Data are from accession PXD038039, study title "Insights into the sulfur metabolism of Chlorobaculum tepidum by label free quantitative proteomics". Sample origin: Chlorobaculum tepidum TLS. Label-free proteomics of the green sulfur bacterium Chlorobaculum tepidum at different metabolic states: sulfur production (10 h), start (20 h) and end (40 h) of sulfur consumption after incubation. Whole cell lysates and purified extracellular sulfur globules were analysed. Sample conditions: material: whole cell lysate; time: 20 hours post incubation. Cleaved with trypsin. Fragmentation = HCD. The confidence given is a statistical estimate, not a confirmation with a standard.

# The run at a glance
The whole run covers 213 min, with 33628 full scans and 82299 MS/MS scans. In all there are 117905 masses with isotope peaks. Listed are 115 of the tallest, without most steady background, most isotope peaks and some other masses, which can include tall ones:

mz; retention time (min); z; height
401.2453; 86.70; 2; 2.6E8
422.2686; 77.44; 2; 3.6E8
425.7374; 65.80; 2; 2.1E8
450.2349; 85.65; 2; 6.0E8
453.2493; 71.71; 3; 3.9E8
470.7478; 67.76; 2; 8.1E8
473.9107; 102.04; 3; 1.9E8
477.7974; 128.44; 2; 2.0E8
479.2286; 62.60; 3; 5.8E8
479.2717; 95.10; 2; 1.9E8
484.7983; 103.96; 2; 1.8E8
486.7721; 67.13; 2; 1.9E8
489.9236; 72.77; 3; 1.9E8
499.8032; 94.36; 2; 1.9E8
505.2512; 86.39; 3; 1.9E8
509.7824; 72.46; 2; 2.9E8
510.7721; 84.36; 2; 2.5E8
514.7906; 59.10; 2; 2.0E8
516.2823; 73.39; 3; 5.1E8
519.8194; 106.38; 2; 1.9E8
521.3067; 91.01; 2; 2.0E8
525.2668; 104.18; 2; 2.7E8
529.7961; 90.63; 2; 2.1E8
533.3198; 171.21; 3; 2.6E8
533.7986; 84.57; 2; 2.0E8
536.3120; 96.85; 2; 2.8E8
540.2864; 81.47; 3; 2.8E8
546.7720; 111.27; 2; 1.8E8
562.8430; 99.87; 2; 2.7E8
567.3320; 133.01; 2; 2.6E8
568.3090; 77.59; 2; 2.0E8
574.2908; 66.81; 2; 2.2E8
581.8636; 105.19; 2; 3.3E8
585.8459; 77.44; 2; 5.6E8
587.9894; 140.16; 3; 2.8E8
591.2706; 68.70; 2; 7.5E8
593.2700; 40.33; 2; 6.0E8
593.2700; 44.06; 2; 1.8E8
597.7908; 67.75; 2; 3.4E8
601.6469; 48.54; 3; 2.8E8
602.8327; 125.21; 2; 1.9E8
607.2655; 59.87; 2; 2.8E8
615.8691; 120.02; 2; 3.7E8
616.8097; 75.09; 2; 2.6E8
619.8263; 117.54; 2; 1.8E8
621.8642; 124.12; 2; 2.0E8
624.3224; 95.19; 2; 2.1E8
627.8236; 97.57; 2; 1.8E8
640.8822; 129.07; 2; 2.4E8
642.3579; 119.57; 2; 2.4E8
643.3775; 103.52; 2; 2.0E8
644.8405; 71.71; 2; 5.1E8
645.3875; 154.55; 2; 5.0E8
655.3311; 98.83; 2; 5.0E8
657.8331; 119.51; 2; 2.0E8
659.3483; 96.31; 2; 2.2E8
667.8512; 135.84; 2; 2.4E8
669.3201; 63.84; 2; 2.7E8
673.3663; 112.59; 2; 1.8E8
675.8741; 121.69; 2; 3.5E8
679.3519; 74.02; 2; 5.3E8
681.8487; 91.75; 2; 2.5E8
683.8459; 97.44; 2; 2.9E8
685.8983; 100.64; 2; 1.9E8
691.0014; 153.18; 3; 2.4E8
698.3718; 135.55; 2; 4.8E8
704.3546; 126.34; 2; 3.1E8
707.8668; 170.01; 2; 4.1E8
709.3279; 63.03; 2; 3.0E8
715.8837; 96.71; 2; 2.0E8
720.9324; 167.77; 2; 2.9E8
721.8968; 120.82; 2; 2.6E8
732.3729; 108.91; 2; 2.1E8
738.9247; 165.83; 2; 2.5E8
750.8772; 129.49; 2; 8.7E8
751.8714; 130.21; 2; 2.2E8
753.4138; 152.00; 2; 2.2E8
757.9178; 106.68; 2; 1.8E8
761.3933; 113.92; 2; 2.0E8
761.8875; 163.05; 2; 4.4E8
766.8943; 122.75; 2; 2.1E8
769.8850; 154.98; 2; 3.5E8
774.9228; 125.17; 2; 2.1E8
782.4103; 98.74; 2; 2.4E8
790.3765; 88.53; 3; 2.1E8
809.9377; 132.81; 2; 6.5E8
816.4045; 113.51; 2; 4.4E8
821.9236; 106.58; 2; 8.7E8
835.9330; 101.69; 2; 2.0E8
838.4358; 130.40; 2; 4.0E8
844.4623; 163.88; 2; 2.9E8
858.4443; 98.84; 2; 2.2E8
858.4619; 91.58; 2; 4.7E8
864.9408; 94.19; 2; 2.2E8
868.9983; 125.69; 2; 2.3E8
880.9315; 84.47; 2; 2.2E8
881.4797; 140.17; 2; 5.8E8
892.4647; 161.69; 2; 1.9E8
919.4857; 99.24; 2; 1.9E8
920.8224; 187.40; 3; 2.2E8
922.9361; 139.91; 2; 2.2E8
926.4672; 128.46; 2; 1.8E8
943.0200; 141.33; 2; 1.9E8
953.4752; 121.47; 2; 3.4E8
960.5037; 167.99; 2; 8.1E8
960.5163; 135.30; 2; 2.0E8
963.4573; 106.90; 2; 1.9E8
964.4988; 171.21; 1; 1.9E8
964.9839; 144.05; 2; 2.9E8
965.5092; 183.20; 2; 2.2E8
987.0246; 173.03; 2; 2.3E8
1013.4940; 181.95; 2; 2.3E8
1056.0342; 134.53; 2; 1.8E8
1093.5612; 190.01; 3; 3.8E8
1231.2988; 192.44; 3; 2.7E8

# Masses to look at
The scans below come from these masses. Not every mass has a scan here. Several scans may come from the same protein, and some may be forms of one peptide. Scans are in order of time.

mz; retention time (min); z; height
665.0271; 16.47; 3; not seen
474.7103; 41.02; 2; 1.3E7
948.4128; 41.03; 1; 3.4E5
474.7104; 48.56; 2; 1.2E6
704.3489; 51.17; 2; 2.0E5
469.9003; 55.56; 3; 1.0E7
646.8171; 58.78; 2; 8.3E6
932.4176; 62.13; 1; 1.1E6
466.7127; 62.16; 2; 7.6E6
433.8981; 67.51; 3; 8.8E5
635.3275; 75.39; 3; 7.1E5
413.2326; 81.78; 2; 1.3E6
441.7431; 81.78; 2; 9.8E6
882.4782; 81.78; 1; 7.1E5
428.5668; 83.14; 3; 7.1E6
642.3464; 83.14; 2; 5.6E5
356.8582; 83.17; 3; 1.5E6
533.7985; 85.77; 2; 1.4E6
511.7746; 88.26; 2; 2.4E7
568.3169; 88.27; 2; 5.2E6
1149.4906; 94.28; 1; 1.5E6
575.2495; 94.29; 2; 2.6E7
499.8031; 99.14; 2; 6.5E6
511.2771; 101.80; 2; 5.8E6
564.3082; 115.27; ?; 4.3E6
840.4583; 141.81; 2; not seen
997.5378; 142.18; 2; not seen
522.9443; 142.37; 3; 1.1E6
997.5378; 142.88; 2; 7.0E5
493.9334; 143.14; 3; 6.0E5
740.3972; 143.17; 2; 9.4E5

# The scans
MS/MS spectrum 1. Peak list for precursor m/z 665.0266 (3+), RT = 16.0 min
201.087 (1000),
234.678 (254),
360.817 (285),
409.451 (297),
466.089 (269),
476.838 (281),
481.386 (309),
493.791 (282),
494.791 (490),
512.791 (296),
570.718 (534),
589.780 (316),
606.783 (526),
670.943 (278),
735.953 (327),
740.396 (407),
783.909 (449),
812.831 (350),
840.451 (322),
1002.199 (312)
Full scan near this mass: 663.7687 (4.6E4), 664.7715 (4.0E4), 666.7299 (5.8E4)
Suggested sequence: AEIISPALGHTTHFPVFR
Confidence in the match: 0.60
Other candidates: n/a
Source protein: L-cysteine S-thiosulfotransferase subunit SoxA (soxA, Q8KDM7), if the peptide is right
Marked peaks:
m/z 201.087: b2
m/z 740.396: y13²⁺
m/z 783.909: y14²⁺
m/z 840.451: y15²⁺

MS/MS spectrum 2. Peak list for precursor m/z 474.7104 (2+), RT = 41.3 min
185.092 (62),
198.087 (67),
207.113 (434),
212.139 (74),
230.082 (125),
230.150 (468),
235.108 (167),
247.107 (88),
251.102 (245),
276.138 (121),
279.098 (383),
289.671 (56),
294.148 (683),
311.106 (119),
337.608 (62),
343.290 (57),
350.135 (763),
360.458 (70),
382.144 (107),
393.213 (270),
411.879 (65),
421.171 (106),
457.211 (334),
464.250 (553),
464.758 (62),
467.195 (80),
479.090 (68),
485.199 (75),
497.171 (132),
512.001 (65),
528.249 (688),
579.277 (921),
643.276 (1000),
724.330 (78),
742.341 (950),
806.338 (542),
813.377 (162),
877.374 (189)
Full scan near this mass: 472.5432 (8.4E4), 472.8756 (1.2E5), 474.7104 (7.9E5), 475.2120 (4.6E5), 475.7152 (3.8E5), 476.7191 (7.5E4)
Suggested sequence: AAYDAYM(+15.99)K
Confidence in the match: 0.99
Other candidates: n/a
Source protein: L-cysteine S-thiosulfotransferase subunit SoxA (soxA, Q8KDM7)
Marked peaks:
m/z 230.150: y2-CH4SO
m/z 276.138: y2-H2O
m/z 294.148: y2
m/z 350.135: int. AYD
m/z 382.144: int. AYM(+15.99)
m/z 393.213: y3-CH4SO
m/z 421.171: b4
m/z 457.211: y3
m/z 464.250: y4-CH4SO
m/z 497.171: int. DAYM(+15.99)
m/z 528.249: y4
m/z 579.277: y5-CH4SO
m/z 643.276: y5
m/z 742.341: y6-CH4SO
m/z 806.338: y6
m/z 813.377: y7-CH4SO
m/z 877.374: y7

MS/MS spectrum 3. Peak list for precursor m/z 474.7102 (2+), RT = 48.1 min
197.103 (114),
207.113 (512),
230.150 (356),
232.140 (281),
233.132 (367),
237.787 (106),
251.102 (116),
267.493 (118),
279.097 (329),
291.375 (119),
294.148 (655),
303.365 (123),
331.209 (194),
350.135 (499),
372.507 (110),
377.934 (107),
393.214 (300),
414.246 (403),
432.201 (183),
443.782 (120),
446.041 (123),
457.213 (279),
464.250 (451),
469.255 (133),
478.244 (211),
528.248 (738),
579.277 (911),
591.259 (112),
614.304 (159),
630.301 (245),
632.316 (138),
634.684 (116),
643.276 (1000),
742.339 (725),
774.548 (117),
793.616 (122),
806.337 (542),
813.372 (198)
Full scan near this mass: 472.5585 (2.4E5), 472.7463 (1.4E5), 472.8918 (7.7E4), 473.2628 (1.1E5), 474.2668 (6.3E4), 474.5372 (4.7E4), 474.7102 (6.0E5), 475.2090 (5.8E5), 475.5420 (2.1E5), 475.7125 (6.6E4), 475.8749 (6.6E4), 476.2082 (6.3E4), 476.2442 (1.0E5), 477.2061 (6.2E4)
The same precursor as scan 2, but 7 min later. Recurring here: scan 2's y2, y3, y4, y5 and y6.
Suggested sequence: AAYDAYM(+15.99)K
Confidence in the match: 0.99
Other candidates: n/a
Source protein: L-cysteine S-thiosulfotransferase subunit SoxA (soxA, Q8KDM7)
Marked peaks:
m/z 230.150: y2-CH4SO
m/z 294.148: y2
m/z 350.135: int. AYD
m/z 393.214: y3-CH4SO
m/z 457.213: y3
m/z 464.250: y4-CH4SO
m/z 528.248: y4
m/z 579.277: y5-CH4SO
m/z 643.276: y5
m/z 742.339: y6-CH4SO
m/z 806.337: y6
m/z 813.372: y7-CH4SO

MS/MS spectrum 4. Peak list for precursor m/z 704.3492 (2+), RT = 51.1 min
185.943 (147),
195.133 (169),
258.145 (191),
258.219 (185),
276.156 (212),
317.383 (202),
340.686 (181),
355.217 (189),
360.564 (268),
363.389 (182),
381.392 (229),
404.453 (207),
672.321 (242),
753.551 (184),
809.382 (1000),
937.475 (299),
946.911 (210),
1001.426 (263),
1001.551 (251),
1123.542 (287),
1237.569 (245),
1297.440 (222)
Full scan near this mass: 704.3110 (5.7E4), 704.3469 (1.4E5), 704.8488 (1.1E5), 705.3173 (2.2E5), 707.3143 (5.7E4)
Suggested sequence: VANGEKPYAW(+15.99)EK
Confidence in the match: 0.35
Other candidates: n/a
Source protein: L-cysteine S-thiosulfotransferase subunit SoxA (soxA, Q8KDM7), if the peptide is right
Marked peaks:
m/z 258.145: y2-H2O
m/z 276.156: y2
m/z 809.382: y6
m/z 937.475: y7
m/z 1123.542: y9
m/z 1237.569: y10

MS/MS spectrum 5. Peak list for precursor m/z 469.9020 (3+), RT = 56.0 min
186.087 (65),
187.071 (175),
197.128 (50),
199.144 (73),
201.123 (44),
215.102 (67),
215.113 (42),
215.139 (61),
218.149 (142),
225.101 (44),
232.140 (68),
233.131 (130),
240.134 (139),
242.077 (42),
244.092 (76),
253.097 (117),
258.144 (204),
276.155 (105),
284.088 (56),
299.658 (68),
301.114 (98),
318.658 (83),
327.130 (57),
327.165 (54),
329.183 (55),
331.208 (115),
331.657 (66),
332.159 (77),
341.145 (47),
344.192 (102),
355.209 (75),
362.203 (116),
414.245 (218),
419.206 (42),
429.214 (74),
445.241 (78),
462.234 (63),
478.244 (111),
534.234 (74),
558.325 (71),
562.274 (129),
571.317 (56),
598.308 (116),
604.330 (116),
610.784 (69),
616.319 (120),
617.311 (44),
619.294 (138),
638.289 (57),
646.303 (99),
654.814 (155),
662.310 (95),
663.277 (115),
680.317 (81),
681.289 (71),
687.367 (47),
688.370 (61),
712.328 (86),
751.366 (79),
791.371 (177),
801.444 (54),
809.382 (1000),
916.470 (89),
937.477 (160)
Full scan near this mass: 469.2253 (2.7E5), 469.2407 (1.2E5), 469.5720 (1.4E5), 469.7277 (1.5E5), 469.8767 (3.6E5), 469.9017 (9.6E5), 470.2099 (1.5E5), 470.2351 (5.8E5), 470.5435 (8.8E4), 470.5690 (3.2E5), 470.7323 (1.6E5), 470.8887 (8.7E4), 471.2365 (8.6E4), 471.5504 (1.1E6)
Suggested sequence: VANGEKPYAW(+15.99)EK
Confidence in the match: 0.40
Other candidates: n/a
Source protein: L-cysteine S-thiosulfotransferase subunit SoxA (soxA, Q8KDM7), if the peptide is right
Marked peaks:
m/z 258.144: y2-H2O
m/z 276.155: y2
m/z 301.114: int. NGE
m/z 332.159: int. PYA
m/z 534.234: int. PYAW(+15.99)
m/z 562.274: y9²⁺
m/z 610.784: y10-NH3²⁺
m/z 619.294: y10²⁺
m/z 646.303: y11-NH3²⁺
m/z 654.814: y11²⁺
m/z 663.277: int. PYAW(+15.99)E
m/z 712.328: y5
m/z 791.371: y6-H2O
m/z 809.382: y6
m/z 937.477: y7

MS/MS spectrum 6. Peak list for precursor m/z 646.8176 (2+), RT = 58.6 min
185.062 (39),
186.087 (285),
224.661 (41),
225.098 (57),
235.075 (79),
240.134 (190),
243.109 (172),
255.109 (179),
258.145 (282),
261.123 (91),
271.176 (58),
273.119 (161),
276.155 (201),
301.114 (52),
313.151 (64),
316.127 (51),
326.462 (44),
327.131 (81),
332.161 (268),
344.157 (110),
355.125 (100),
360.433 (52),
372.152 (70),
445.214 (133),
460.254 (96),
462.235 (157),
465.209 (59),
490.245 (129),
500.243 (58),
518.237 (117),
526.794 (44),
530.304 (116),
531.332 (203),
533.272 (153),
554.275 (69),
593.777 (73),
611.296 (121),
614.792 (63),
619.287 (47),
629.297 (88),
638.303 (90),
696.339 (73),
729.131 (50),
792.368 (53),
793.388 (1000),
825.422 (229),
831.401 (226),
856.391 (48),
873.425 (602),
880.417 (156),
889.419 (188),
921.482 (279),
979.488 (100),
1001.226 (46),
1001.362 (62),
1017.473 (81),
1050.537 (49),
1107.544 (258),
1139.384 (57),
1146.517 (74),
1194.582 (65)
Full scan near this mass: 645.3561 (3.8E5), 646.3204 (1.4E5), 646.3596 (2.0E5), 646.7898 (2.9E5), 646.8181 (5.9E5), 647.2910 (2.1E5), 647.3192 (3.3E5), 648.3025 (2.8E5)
Suggested sequence: ANGEKPYAWEK
Confidence in the match: 0.99
Other candidates: n/a
Source protein: L-cysteine S-thiosulfotransferase subunit SoxA (soxA, Q8KDM7)
Marked peaks:
m/z 186.087: b2
m/z 225.098: b3-H2O
m/z 243.109: b3
m/z 258.145: y2-H2O
m/z 261.123: int. PY
m/z 276.155: y2
m/z 301.114: int. NGE
m/z 316.127: int. WE
m/z 332.161: int. PYA
m/z 344.157: a4
m/z 355.125: b4-NH3
m/z 372.152: b4
m/z 445.214: y3-NH3
m/z 460.254: int. KPYA
m/z 462.235: y3
m/z 500.243: b5
m/z 518.237: int. PYAW
m/z 533.272: y4
m/z 554.275: y9²⁺
m/z 611.296: y10²⁺
m/z 638.303: prec-NH3²⁺
m/z 696.339: y5
m/z 793.388: y6
m/z 831.401: b8
m/z 921.482: y7
m/z 1017.473: b9
m/z 1050.537: y8
m/z 1107.544: y9
m/z 1146.517: b10

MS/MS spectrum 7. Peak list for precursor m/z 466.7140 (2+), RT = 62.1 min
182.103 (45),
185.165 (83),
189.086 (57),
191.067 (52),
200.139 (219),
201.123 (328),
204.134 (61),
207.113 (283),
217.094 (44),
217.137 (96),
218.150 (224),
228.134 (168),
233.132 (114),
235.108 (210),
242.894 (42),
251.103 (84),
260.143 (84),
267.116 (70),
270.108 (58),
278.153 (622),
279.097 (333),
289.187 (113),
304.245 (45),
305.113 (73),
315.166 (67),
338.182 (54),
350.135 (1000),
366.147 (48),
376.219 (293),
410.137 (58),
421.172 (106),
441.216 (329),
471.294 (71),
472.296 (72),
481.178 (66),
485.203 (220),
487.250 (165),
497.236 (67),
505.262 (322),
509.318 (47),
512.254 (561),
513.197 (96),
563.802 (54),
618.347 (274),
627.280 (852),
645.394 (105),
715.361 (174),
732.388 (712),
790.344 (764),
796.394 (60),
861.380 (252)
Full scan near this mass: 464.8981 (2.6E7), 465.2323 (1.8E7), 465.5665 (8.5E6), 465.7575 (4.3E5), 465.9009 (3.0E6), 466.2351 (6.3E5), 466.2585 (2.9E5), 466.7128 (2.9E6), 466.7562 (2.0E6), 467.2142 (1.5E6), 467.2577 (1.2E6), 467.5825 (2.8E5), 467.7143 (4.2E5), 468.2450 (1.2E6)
Compared with scan 3, the neutral mass is about 15.99 Da lighter. Shifted by that mass: that scan's y2 to 278.153, y3 to 441.216, y4 to 512.254, y5 to 627.280, y6 to 790.344.
Suggested sequence: AAYDAYMK
Confidence in the match: 0.99
Other candidates: n/a
Source protein: L-cysteine S-thiosulfotransferase subunit SoxA (soxA, Q8KDM7)
Marked peaks:
m/z 260.143: y2-H2O
m/z 278.153: y2
m/z 350.135: int. AYD
m/z 366.147: int. AYM
m/z 421.172: b4
m/z 441.216: y3
m/z 481.178: int. DAYM
m/z 512.254: y4
m/z 513.197: int. YDAY
m/z 627.280: y5
m/z 790.344: y6
m/z 861.380: y7
Likely co-fragmented peptide: SLNIESAAK, 2+, precursor 466.76. Ions: b2 201.123, y2 218.150, y3 289.187, b3 315.166, y4 376.219, y5 505.262, y6 618.347, b7 715.361, y7 732.388

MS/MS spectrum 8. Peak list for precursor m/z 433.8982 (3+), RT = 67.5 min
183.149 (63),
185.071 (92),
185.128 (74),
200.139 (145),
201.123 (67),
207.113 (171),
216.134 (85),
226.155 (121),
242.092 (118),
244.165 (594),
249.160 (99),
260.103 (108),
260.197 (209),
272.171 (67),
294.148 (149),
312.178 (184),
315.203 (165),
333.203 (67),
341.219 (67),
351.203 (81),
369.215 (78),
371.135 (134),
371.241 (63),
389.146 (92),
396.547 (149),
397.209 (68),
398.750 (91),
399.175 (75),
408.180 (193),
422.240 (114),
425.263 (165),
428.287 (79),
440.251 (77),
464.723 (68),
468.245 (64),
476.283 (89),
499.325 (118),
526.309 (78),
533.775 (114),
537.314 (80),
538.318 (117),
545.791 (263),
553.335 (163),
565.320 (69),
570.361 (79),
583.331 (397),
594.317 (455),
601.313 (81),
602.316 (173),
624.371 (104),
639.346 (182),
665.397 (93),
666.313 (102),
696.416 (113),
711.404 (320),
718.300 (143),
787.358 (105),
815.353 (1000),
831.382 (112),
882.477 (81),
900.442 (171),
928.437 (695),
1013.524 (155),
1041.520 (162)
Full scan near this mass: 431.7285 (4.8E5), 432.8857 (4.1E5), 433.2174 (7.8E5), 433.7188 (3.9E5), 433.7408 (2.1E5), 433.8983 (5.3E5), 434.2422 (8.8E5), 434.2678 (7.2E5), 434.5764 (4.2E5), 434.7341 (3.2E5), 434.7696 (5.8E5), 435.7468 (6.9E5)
Suggested sequence: SKW(+15.99)GEIGTLHR
Confidence in the match: 0.40
Other candidates: n/a
Source protein: L-cysteine S-thiosulfotransferase subunit SoxA (soxA, Q8KDM7), if the peptide is right
Marked peaks:
m/z 216.134: b2
m/z 312.178: y2
m/z 425.263: y3
m/z 526.309: y4
m/z 533.775: y9-H2O²⁺
m/z 565.320: y5-H2O
m/z 583.331: y5
m/z 696.416: y6
m/z 882.477: y8

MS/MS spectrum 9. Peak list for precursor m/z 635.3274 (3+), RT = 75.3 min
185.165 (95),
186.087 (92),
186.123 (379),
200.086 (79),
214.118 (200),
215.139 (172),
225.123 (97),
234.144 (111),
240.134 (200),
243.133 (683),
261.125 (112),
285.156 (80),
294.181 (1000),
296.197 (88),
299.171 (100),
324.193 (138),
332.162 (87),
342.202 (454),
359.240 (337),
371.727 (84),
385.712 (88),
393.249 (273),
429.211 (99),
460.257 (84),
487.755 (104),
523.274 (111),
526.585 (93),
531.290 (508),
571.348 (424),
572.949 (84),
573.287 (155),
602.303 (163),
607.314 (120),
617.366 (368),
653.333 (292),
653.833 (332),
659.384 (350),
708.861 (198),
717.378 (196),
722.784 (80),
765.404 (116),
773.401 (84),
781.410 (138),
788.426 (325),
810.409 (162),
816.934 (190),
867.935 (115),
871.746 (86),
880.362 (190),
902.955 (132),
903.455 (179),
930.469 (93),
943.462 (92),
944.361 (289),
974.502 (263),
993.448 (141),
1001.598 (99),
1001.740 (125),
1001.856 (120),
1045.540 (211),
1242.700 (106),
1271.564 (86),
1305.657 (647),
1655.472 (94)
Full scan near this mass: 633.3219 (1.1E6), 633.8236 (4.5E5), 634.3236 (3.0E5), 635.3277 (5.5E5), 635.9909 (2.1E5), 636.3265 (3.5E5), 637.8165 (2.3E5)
Suggested sequence: VANGEKPYAWEKGDIAR
Confidence in the match: 0.99
Other candidates: n/a
Source protein: L-cysteine S-thiosulfotransferase subunit SoxA (soxA, Q8KDM7)
Marked peaks:
m/z 285.156: b3
m/z 332.162: int. PYA
m/z 359.240: y3
m/z 385.712: y7-H2O²⁺
m/z 429.211: int. NGEK
m/z 460.257: int. KPYA
m/z 487.755: y8²⁺
m/z 523.274: y9²⁺
m/z 531.290: y5
m/z 602.303: y16³⁺
m/z 653.333: y11²⁺
m/z 653.833: y11²⁺ M+1
m/z 659.384: y6
m/z 708.861: y12-NH3²⁺
m/z 717.378: y12²⁺
m/z 788.426: y7
m/z 810.409: y14²⁺
m/z 902.955: y16²⁺
m/z 903.455: y16²⁺ M+1
m/z 930.469: b9
m/z 974.502: y8
m/z 1045.540: y9
m/z 1305.657: y11

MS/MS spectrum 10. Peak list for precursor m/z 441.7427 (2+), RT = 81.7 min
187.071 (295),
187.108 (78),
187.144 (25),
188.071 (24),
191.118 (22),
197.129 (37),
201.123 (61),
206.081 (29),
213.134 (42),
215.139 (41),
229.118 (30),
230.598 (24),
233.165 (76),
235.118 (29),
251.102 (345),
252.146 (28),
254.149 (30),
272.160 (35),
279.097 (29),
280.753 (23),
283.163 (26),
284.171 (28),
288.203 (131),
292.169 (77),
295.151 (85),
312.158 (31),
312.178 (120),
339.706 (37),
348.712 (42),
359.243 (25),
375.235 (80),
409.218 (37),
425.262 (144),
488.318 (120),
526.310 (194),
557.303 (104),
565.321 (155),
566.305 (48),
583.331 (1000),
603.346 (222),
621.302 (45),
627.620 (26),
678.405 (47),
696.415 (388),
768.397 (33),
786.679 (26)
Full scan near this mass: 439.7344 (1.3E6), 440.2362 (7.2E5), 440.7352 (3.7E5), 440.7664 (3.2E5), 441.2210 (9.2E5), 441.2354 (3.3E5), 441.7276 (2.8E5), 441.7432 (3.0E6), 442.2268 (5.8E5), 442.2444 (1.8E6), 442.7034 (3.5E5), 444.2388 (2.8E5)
Suggested sequence: GEIGTLHR
Confidence in the match: 0.99
Other candidates: n/a
Source protein: L-cysteine S-thiosulfotransferase subunit SoxA (soxA, Q8KDM7)
Marked peaks:
m/z 187.071: b2
m/z 187.144: int. TL-CO
m/z 197.129: int. TL-H2O
m/z 215.139: int. TL
m/z 272.160: a3
m/z 283.163: y5-H2O²⁺
m/z 292.169: y5²⁺
m/z 295.151: y2-NH3
m/z 312.178: y2
m/z 339.706: y6-H2O²⁺
m/z 348.712: y6²⁺
m/z 409.218: int. GTLH
m/z 425.262: y3
m/z 526.310: y4
m/z 565.321: y5-H2O
m/z 566.305: y5-NH3
m/z 583.331: y5
m/z 678.405: y6-H2O
m/z 696.415: y6

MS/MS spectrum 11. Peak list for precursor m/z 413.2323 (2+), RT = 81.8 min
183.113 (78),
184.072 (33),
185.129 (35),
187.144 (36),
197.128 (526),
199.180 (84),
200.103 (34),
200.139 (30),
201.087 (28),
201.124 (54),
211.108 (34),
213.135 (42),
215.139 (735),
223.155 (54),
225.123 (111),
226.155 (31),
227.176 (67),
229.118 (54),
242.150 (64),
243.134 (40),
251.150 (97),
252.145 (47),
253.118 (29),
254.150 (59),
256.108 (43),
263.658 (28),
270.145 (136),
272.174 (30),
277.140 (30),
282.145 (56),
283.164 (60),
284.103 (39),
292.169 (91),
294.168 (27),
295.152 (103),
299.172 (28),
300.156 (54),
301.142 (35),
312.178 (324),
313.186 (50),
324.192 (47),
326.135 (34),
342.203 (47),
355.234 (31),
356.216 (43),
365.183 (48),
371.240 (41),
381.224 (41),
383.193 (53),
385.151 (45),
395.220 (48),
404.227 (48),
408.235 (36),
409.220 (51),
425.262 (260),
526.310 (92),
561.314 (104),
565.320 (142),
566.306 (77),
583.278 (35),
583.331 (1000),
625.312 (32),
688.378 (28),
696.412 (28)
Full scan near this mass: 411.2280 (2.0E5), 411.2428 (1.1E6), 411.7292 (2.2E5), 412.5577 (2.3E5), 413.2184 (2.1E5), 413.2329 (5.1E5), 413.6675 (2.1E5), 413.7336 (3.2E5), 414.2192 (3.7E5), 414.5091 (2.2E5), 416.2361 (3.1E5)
Compared with scan 10, the neutral mass is about 57.02 Da lighter. The two peak together, so the shorter may have broken off the longer in the ion source. The peaks in common include scan 10's y2, y3, y4, y5, y5²⁺ and y6.
Suggested sequence: EIGTLHR
Confidence in the match: 0.98
Other candidates: n/a
Source protein: L-cysteine S-thiosulfotransferase subunit SoxA (soxA, Q8KDM7)
Marked peaks:
m/z 215.139: a2
m/z 223.155: int. LH-CO
m/z 225.123: b2-H2O
m/z 243.134: b2
m/z 251.150: int. LH
m/z 263.658: y4²⁺
m/z 282.145: b3-H2O
m/z 283.164: y5-H2O²⁺
m/z 292.169: y5²⁺
m/z 294.168: y2-H2O
m/z 295.152: y2-NH3
m/z 300.156: b3
m/z 312.178: y2
m/z 383.193: b4-H2O
m/z 404.227: prec-H2O²⁺
m/z 408.235: y3-NH3
m/z 409.220: int. GTLH
m/z 425.262: y3
m/z 526.310: y4
m/z 565.320: y5-H2O
m/z 566.306: y5-NH3
m/z 583.331: y5
m/z 696.412: y6

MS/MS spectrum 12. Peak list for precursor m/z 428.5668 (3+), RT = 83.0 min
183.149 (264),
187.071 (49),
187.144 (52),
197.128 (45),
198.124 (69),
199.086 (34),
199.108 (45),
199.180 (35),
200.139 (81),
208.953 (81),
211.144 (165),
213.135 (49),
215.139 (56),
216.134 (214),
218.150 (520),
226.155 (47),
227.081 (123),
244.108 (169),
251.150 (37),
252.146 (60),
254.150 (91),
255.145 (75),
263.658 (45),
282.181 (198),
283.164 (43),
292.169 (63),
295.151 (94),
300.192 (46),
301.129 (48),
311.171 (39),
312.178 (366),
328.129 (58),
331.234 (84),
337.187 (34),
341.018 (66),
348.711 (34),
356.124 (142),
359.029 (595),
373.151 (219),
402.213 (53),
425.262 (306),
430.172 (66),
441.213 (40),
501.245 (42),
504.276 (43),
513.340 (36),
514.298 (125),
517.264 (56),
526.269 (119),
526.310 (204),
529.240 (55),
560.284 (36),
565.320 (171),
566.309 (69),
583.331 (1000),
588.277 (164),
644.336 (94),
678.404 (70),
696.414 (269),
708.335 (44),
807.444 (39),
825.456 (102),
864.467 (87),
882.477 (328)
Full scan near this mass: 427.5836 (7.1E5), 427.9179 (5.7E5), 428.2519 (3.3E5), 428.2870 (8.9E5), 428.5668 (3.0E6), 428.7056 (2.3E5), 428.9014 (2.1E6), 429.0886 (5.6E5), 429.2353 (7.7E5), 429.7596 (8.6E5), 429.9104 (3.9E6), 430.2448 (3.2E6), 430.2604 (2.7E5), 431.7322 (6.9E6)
Against scan 10, the neutral mass is about 401.21 Da heavier. Shared peaks include scan 10's y2, y3, y4, y5, y5²⁺, y6 and y6²⁺. Moved by the same mass: that scan's b2 to 588.277 (b5 here).
Suggested sequence: SKWGEIGTLHR
Confidence in the match: 0.99
Other candidates: n/a
Source protein: L-cysteine S-thiosulfotransferase subunit SoxA (soxA, Q8KDM7)
Marked peaks:
m/z 187.071: int. GE
m/z 187.144: int. TL-CO
m/z 197.128: int. TL-H2O
m/z 198.124: b2-H2O
m/z 199.108: b2-NH3
m/z 213.135: y3²⁺
m/z 215.139: int. TL
m/z 216.134: b2
m/z 244.108: int. WG
m/z 251.150: int. LH
m/z 255.145: y4-NH3²⁺
m/z 263.658: y4²⁺
m/z 283.164: y5-H2O²⁺
m/z 292.169: y5²⁺
m/z 295.151: y2-NH3
m/z 312.178: y2
m/z 348.711: y6²⁺
m/z 373.151: int. WGE
m/z 402.213: b3
m/z 425.262: y3
m/z 501.245: int. KWGE
m/z 526.269: y9-NH3²⁺
m/z 526.310: y4
m/z 560.284: a5
m/z 565.320: y5-H2O
m/z 566.309: y5-NH3
m/z 583.331: y5
m/z 588.277: b5
m/z 678.404: y6-H2O
m/z 696.414: y6
m/z 807.444: y7-H2O
m/z 825.456: y7
m/z 864.467: y8-H2O
m/z 882.477: y8

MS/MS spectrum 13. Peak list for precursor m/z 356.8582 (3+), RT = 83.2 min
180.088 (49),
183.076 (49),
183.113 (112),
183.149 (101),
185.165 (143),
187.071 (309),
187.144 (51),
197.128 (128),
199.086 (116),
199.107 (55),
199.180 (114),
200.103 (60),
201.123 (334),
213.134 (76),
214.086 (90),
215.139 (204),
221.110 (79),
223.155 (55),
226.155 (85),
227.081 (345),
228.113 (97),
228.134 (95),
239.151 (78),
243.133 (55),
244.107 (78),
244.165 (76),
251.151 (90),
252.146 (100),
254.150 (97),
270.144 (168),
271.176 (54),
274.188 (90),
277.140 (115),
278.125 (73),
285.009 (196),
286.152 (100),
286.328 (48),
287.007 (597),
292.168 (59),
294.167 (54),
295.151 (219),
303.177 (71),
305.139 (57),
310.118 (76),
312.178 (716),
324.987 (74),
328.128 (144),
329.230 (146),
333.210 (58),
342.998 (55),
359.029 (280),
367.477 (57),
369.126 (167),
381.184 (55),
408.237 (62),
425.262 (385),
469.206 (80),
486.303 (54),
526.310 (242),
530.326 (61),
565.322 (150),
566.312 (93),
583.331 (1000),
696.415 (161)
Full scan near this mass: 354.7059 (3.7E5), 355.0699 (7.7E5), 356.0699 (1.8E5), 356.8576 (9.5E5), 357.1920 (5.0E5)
Compared with scan 10, this peptide measures about 186.08 Da heavier. Recurring here: scan 10's y2, y3, y4, y5, y5²⁺ and y6.
Suggested sequence: WGEIGTLHR
Confidence in the match: 0.99
Other candidates: n/a
Source protein: L-cysteine S-thiosulfotransferase subunit SoxA (soxA, Q8KDM7)
Marked peaks:
m/z 213.134: y3²⁺
m/z 244.107: b2
m/z 292.168: y5²⁺
m/z 294.167: y2-H2O
m/z 295.151: y2-NH3
m/z 312.178: y2
m/z 408.237: y3-NH3
m/z 425.262: y3
m/z 526.310: y4
m/z 565.322: y5-H2O
m/z 583.331: y5
m/z 696.415: y6

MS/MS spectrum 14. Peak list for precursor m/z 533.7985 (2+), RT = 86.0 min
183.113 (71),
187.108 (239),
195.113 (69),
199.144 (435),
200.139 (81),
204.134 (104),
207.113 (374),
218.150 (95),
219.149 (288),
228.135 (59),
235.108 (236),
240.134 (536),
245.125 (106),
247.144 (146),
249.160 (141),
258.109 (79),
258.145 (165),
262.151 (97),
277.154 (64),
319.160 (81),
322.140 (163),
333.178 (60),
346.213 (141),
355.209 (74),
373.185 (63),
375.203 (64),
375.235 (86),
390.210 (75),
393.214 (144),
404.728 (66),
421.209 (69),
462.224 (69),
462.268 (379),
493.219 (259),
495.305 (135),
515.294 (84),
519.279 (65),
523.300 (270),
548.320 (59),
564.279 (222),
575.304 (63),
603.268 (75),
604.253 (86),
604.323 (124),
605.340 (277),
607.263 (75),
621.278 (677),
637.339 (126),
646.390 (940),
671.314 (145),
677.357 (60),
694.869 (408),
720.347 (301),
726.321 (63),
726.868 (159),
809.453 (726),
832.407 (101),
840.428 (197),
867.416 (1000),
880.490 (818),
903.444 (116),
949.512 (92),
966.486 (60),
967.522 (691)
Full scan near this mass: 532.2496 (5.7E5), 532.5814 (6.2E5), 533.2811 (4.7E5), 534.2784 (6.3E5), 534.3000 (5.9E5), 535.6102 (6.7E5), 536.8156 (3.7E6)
Suggested sequence: VSAYIASISR
Confidence in the match: 0.99
Other candidates: n/a
Source protein: L-cysteine S-thiosulfotransferase subunit SoxA (soxA, Q8KDM7)
Marked peaks:
m/z 187.108: b2
m/z 240.134: b3-H2O
m/z 245.125: y2-NH3
m/z 258.145: b3
m/z 262.151: y2
m/z 322.140: int. SAY
m/z 375.235: y3
m/z 393.214: a4
m/z 421.209: b4
m/z 462.268: y4
m/z 515.294: y5-H2O
m/z 646.390: y6
m/z 809.453: y7
m/z 880.490: y8
m/z 949.512: y9-H2O
m/z 967.522: y9

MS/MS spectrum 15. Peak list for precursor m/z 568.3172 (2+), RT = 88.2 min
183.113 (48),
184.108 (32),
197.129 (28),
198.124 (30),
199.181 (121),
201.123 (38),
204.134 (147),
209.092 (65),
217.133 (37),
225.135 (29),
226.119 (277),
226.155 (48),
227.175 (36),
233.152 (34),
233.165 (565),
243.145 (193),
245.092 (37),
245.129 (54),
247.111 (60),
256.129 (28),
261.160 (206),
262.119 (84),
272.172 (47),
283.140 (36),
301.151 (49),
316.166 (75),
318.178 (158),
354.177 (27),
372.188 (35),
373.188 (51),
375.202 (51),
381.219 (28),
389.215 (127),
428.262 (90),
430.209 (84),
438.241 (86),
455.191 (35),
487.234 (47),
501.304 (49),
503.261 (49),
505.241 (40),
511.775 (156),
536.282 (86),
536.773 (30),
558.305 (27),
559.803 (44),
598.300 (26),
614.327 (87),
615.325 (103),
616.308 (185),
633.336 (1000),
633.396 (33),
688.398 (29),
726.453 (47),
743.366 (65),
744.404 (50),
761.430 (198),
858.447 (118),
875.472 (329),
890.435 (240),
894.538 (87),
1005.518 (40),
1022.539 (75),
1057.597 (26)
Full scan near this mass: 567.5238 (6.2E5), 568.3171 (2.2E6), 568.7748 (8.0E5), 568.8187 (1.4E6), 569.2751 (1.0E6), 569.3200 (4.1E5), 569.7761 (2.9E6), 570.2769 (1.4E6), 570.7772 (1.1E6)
Suggested sequence: LFNKPFANGK
Confidence in the match: 0.99
Other candidates: n/a
Source protein: L-cysteine S-thiosulfotransferase subunit SoxA (soxA, Q8KDM7)
Marked peaks:
m/z 204.134: y2
m/z 217.133: int. PF-CO
m/z 226.155: int. KP
m/z 233.165: a2
m/z 243.145: int. NK
m/z 245.129: int. PF
m/z 261.160: b2
m/z 262.119: int. FN
m/z 301.151: y3-NH3
m/z 316.166: int. PFA
m/z 318.178: y3
m/z 372.188: y4-NH3
m/z 375.202: b3
m/z 381.219: y7²⁺
m/z 389.215: y4
m/z 430.209: int. PFAN
m/z 438.241: y8²⁺
m/z 487.234: int. PFANG
m/z 503.261: y9-NH3²⁺
m/z 511.775: y9²⁺
m/z 536.282: y5
m/z 559.803: prec-NH3²⁺
m/z 616.308: y6-NH3
m/z 633.336: y6
m/z 744.404: y7-NH3
m/z 761.430: y7
m/z 858.447: y8-NH3
m/z 875.472: y8
m/z 1005.518: y9-NH3
m/z 1022.539: y9

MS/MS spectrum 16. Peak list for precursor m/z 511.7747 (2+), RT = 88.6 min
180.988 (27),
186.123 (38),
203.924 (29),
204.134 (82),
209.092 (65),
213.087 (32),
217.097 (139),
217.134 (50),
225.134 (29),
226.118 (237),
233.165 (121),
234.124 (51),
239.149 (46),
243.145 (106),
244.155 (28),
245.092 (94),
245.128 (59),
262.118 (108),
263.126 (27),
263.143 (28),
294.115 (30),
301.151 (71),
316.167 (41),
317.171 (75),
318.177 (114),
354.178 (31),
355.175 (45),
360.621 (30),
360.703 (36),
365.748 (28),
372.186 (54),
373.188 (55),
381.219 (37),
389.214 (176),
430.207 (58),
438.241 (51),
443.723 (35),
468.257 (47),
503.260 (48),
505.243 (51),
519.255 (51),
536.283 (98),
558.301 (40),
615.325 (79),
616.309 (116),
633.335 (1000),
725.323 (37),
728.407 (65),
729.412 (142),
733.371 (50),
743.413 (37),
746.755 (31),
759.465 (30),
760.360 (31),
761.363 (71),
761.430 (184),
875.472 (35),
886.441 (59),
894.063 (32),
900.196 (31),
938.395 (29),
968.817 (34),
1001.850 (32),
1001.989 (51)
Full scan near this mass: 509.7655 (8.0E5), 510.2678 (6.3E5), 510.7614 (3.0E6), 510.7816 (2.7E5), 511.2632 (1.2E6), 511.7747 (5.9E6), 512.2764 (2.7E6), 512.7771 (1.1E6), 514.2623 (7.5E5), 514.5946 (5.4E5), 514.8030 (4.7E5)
Against scan 15, the neutral mass is about 113.08 Da lighter. The two peak together, so the shorter may have broken off the longer in the ion source. The peaks in common include scan 15's y3, y4, y5, y6, y7, y7²⁺, y8 and y8²⁺. Shifted by that mass: scan 15's b3 to 262.118 (b2 here).
Suggested sequence: FNKPFANGK
Confidence in the match: 0.99
Other candidates: n/a
Source protein: L-cysteine S-thiosulfotransferase subunit SoxA (soxA, Q8KDM7)
Marked peaks:
m/z 186.123: y2-H2O
m/z 204.134: y2
m/z 217.134: int. PF-CO
m/z 234.124: a2
m/z 243.145: int. NK
m/z 245.092: b2-NH3
m/z 245.128: int. PF
m/z 262.118: b2
m/z 301.151: y3-NH3
m/z 316.167: int. PFA
m/z 317.171: y6²⁺
m/z 318.177: y3
m/z 372.186: y4-NH3
m/z 373.188: b3-NH3
m/z 381.219: y7²⁺
m/z 389.214: y4
m/z 430.207: b8-NH3²⁺
m/z 438.241: y8²⁺
m/z 503.260: prec-NH3²⁺
m/z 519.255: y5-NH3
m/z 536.283: y5
m/z 616.309: y6-NH3
m/z 633.335: y6
m/z 761.430: y7
m/z 875.472: y8

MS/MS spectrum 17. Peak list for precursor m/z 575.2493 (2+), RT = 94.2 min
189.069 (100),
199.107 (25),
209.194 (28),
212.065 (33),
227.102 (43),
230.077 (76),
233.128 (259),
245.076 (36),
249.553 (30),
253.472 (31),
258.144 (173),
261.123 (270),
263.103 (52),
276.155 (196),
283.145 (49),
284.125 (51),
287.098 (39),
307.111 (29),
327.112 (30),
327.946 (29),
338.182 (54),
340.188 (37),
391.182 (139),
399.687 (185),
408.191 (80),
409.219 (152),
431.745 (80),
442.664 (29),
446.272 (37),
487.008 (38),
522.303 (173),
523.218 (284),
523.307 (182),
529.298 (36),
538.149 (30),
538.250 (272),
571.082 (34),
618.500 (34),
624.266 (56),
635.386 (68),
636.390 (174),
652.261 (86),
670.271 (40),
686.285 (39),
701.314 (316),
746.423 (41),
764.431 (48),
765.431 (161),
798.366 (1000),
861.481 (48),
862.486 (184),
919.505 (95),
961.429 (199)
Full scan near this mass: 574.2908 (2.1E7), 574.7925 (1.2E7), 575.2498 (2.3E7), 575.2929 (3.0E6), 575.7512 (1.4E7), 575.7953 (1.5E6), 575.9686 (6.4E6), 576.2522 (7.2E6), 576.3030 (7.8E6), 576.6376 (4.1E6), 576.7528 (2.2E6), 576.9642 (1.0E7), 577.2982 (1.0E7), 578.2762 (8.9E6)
Suggested sequence: GMYPYFDEK
Confidence in the match: 0.99
Other candidates: n/a
Source protein: L-cysteine S-thiosulfotransferase subunit SoxA (soxA, Q8KDM7)
Marked peaks:
m/z 189.069: b2
m/z 233.128: int. YP-CO
m/z 245.076: int. DE
m/z 258.144: y2-H2O
m/z 261.123: int. YP
m/z 263.103: int. FD
m/z 276.155: y2
m/z 391.182: y3
m/z 399.687: y6²⁺
m/z 408.191: int. PYF
m/z 523.218: int. PYFD
m/z 538.250: y4
m/z 652.261: int. PYFDE
m/z 701.314: y5
m/z 798.366: y6
m/z 961.429: y7
Likely co-fragmented peptide: GGDGPELLAYR, 2+, precursor 574.29. Ions: b3 230.077, b4 287.098, y2 338.182, y3 409.219, y4 522.303, y5 635.386, y6 764.431, y7 861.481

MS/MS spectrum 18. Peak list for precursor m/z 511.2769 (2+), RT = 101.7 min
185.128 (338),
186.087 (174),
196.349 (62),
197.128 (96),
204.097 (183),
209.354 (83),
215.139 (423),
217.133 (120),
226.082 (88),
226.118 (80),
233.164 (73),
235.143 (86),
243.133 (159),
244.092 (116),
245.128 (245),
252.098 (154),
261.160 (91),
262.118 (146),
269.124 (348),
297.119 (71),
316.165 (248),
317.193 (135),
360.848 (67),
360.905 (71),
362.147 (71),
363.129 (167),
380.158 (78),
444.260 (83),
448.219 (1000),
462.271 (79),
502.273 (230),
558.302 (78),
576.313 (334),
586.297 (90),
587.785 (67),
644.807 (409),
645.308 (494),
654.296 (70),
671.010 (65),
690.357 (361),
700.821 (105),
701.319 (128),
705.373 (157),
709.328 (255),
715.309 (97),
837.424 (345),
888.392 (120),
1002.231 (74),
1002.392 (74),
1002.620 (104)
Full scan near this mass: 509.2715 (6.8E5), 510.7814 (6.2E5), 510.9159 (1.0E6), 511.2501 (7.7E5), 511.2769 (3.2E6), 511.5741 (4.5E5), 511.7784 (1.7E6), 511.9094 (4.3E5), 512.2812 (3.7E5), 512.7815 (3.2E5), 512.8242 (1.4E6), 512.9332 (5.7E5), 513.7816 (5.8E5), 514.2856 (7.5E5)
Suggested sequence: ALFNKPFAN
Confidence in the match: 0.99
Other candidates: n/a
Source protein: L-cysteine S-thiosulfotransferase subunit SoxA (soxA, Q8KDM7)
Marked peaks:
m/z 185.128: b2
m/z 186.087: y2-H2O
m/z 204.097: y2
m/z 316.165: int. PFA
m/z 444.260: int. KPFA
m/z 448.219: y4
m/z 502.273: prec-H2O²⁺
m/z 576.313: y5
m/z 690.357: y6
m/z 837.424: y7

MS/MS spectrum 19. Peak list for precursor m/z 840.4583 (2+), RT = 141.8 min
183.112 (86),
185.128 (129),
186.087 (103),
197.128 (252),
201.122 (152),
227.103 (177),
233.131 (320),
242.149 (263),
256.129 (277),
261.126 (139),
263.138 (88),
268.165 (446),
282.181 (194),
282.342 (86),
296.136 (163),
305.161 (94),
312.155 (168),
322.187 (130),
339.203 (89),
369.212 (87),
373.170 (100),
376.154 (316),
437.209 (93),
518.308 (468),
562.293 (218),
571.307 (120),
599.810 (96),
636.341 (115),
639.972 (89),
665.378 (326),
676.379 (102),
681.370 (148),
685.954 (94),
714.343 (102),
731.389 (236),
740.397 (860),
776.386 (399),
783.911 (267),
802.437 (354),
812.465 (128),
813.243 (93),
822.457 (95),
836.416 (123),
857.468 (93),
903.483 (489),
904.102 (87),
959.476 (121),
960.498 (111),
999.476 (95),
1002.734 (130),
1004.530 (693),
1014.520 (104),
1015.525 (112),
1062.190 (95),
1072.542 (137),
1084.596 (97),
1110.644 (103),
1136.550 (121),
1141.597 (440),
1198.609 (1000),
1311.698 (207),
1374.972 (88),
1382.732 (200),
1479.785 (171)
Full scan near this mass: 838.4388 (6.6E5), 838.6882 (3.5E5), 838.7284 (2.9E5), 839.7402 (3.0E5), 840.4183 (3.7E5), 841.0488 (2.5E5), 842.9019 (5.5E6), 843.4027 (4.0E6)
Suggested sequence: ISPALGHTTHFPVFR
Confidence in the match: 0.99
Other candidates: n/a
Source protein: L-cysteine S-thiosulfotransferase subunit SoxA (soxA, Q8KDM7)
Marked peaks:
m/z 183.112: b2-H2O
m/z 185.128: int. AL
m/z 197.128: int. PV
m/z 201.122: b2
m/z 242.149: int. ALG
m/z 256.129: int. SPA
m/z 282.181: int. PAL
m/z 296.136: int. GHT
m/z 305.161: y2-NH3
m/z 322.187: y2
m/z 339.203: int. PALG
m/z 369.212: b4
m/z 518.308: y4
m/z 562.293: y9-H2O²⁺
m/z 599.810: y10²⁺
m/z 665.378: y5
m/z 676.379: b7
m/z 731.389: y13-H2O²⁺
m/z 740.397: y13²⁺
m/z 783.911: y14²⁺
m/z 802.437: y6
m/z 903.483: y7
m/z 1004.530: y8
m/z 1015.525: b10
m/z 1141.597: y9
m/z 1198.609: y10
m/z 1311.698: y11
m/z 1382.732: y12
m/z 1479.785: y13

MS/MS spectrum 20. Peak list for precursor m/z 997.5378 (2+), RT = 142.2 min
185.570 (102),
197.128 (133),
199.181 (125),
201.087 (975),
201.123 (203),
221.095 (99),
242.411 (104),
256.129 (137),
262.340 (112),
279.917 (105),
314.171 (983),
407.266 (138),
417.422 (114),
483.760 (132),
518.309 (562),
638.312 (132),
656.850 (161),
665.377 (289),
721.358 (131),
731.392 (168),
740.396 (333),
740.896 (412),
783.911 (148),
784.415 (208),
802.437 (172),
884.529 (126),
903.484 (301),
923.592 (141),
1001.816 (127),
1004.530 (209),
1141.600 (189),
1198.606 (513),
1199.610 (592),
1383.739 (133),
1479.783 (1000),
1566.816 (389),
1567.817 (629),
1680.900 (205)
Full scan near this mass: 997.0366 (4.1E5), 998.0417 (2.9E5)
Suggested sequence: AEIISPALGHTTHFPVFR with an M+1 precursor
Confidence in the match: 0.99
Other candidates: n/a
Source protein: L-cysteine S-thiosulfotransferase subunit SoxA (soxA, Q8KDM7)
Marked peaks:
m/z 197.128: int. PV
m/z 201.087: b2
m/z 201.123: int. IS
m/z 256.129: int. SPA
m/z 314.171: b3
m/z 518.309: y4
m/z 665.377: y5
m/z 731.392: y13-H2O²⁺
m/z 740.396: y13²⁺
m/z 740.896: y13²⁺ M+1
m/z 783.911: y14²⁺
m/z 784.415: y14²⁺ M+1
m/z 802.437: y6
m/z 903.484: y7
m/z 1004.530: y8
m/z 1198.606: y10
m/z 1199.610: y10 M+1
m/z 1479.783: y13
m/z 1566.816: y14
m/z 1567.817: y14 M+1

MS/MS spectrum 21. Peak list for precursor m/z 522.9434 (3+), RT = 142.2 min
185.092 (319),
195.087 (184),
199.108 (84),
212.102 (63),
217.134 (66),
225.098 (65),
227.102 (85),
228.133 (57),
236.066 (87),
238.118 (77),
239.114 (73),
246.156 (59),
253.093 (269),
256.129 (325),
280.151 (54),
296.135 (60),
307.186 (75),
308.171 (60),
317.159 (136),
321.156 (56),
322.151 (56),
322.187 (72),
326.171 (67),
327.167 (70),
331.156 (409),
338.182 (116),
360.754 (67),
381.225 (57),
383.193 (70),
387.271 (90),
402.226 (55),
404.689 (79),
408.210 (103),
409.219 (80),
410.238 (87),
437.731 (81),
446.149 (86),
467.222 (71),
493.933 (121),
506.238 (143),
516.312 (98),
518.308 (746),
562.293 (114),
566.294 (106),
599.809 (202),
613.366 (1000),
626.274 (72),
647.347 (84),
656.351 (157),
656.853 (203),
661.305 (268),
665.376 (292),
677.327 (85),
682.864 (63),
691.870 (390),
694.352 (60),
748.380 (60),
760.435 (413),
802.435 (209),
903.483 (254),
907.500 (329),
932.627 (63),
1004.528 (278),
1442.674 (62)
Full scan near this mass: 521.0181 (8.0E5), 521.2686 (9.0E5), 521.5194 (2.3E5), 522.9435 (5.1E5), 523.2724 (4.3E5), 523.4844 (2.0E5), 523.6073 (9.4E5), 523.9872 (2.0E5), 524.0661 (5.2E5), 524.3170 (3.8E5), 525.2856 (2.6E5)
Compared with scan 19, the neutral mass is about 113.09 Da lighter. The peaks in common include scan 19's y2, y4, y5, y6, y7, y8 and y10²⁺.
Suggested sequence: SPALGHTTHFPVFR
Confidence in the match: 0.99
Other candidates: n/a
Source protein: L-cysteine S-thiosulfotransferase subunit SoxA (soxA, Q8KDM7)
Marked peaks:
m/z 185.092: b2
m/z 228.133: a3
m/z 238.118: b3-H2O
m/z 256.129: b3
m/z 296.135: int. GHT
m/z 308.171: int. LGH
m/z 322.187: y2
m/z 383.193: b8²⁺
m/z 409.219: int. LGHT
m/z 493.933: y13³⁺
m/z 518.308: y4
m/z 562.293: y9-H2O²⁺
m/z 599.809: y10²⁺
m/z 647.347: y11-H2O²⁺
m/z 656.351: y11²⁺
m/z 656.853: y11²⁺ M+1
m/z 665.376: y5
m/z 682.864: y12-H2O²⁺
m/z 691.870: y12²⁺
m/z 802.435: y6
m/z 903.483: y7
m/z 1004.528: y8

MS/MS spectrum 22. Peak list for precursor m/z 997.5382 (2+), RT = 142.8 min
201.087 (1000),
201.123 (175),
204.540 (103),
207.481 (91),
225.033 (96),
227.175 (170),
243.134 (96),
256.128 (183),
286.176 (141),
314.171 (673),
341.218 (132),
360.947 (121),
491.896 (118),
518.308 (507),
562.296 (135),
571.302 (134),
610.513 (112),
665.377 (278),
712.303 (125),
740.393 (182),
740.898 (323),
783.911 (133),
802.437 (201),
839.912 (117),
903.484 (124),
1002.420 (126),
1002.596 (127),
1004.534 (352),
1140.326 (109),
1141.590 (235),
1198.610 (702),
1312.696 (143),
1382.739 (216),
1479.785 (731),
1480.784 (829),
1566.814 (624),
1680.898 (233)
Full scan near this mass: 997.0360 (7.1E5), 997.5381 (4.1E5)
Suggested sequence: AEIISPALGHTTHFPVFR with an M+1 precursor
Confidence in the match: 0.99
Other candidates: n/a
Source protein: L-cysteine S-thiosulfotransferase subunit SoxA (soxA, Q8KDM7)
Marked peaks:
m/z 201.087: b2
m/z 201.123: int. IS
m/z 227.175: int. II
m/z 243.134: int. EI
m/z 256.128: int. SPA
m/z 286.176: a3
m/z 314.171: b3
m/z 518.308: y4
m/z 562.296: y9-H2O²⁺
m/z 571.302: y9²⁺
m/z 665.377: y5
m/z 740.393: y13²⁺
m/z 740.898: y13²⁺ M+1
m/z 783.911: y14²⁺
m/z 802.437: y6
m/z 903.484: y7
m/z 1004.534: y8
m/z 1141.590: y9
m/z 1198.610: y10
m/z 1382.739: y12
m/z 1479.785: y13
m/z 1480.784: y13 M+1
m/z 1566.814: y14

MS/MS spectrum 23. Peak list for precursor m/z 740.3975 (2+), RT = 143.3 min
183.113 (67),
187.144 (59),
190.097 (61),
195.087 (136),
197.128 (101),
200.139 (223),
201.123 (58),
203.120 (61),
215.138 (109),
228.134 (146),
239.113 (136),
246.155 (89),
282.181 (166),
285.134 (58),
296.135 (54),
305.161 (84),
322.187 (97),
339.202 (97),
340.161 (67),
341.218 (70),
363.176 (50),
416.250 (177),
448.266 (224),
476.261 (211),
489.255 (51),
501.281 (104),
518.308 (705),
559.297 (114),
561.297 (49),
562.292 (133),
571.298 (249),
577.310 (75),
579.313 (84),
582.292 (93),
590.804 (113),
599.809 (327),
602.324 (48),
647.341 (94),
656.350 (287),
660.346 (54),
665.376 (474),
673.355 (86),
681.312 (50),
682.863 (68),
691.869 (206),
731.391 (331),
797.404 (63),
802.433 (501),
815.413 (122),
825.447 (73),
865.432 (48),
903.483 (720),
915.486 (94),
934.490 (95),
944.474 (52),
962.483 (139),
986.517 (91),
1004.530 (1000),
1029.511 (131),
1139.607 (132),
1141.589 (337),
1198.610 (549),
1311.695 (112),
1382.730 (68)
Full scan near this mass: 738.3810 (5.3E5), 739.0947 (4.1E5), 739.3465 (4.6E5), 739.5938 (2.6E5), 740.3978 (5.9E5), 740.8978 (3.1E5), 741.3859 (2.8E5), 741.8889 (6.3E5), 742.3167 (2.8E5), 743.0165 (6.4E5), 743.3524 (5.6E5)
Against scan 21, the neutral mass is about 87.03 Da lighter. Recurring here: scan 21's y4, y5, y6, y7, y8, y10²⁺, y11²⁺ and y12²⁺.
Suggested sequence: PALGHTTHFPVFR
Confidence in the match: 0.99
Other candidates: n/a
Source protein: L-cysteine S-thiosulfotransferase subunit SoxA (soxA, Q8KDM7)
Marked peaks:
m/z 195.087: int. GH
m/z 197.128: int. PV
m/z 239.113: int. HT
m/z 282.181: b3
m/z 285.134: int. HF
m/z 296.135: int. GHT
m/z 305.161: y2-NH3
m/z 322.187: y2
m/z 339.202: b4
m/z 340.161: int. HTT
m/z 448.266: a5
m/z 476.261: b5
m/z 501.281: y4-NH3
m/z 518.308: y4
m/z 559.297: b6-H2O
m/z 562.292: y9-H2O²⁺
m/z 571.298: y9²⁺
m/z 577.310: b6
m/z 590.804: y10-H2O²⁺
m/z 599.809: y10²⁺
m/z 647.341: y11-H2O²⁺
m/z 656.350: y11²⁺
m/z 660.346: b7-H2O
m/z 665.376: y5
m/z 682.863: y12-H2O²⁺
m/z 691.869: y12²⁺
m/z 731.391: prec-H2O²⁺
m/z 797.404: b8-H2O
m/z 802.433: y6
m/z 815.413: b8
m/z 903.483: y7
m/z 934.490: a9
m/z 944.474: b9-H2O
m/z 962.483: b9
m/z 986.517: y8-H2O
m/z 1004.530: y8
m/z 1141.589: y9
m/z 1198.610: y10
m/z 1311.695: y11
m/z 1382.730: y12

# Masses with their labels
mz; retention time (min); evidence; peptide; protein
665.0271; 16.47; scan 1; AEIISPALGHTTHFPVFR (uncertain); soxA, if the peptide is right
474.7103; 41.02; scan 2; AAYDAYM(+15.99)K; soxA
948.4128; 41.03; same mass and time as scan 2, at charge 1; AAYDAYM(+15.99)K; soxA
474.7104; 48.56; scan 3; AAYDAYM(+15.99)K; soxA
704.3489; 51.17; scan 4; VANGEKPYAW(+15.99)EK (only a guess); soxA, if the peptide is right
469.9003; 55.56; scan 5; VANGEKPYAW(+15.99)EK (only a guess); soxA, if the peptide is right
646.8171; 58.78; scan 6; ANGEKPYAWEK; soxA
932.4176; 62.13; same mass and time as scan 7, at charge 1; AAYDAYMK; soxA
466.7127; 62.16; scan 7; AAYDAYMK; soxA
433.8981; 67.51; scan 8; SKW(+15.99)GEIGTLHR (only a guess); soxA, if the peptide is right
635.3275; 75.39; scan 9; VANGEKPYAWEKGDIAR; soxA
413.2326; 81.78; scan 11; EIGTLHR; soxA
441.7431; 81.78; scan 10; GEIGTLHR; soxA
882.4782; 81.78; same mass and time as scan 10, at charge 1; GEIGTLHR; soxA
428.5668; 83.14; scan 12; SKWGEIGTLHR; soxA
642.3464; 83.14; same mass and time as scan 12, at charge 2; SKWGEIGTLHR; soxA
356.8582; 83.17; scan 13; WGEIGTLHR; soxA
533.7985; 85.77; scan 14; VSAYIASISR; soxA
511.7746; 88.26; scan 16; FNKPFANGK; soxA
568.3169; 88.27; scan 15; LFNKPFANGK; soxA
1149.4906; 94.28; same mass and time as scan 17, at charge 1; GMYPYFDEK; soxA
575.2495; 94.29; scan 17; GMYPYFDEK; soxA
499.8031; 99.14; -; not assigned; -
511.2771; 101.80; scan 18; ALFNKPFAN; soxA
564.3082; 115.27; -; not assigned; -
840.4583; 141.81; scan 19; ISPALGHTTHFPVFR; soxA
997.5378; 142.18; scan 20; AEIISPALGHTTHFPVFR with an M+1 precursor; soxA
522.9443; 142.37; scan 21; SPALGHTTHFPVFR; soxA
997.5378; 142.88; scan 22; AEIISPALGHTTHFPVFR with an M+1 precursor; soxA
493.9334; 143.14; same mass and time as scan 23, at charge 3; PALGHTTHFPVFR; soxA
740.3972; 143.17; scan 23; PALGHTTHFPVFR; soxA

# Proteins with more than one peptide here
- Scans 2, 3, 6, 7, 9, 10, 11, 12, 13, 14, 15, 16, 17, 18, 19, 20, 21, 22 and 23: 16 peptides of L-cysteine S-thiosulfotransferase subunit SoxA (soxA, Q8KDM7). These scans cover residues 91-101, 115-123, 139-165, 177-184 and 214-242 of its 286 residues. Scans 1, 4, 5 and 8 may belong here too.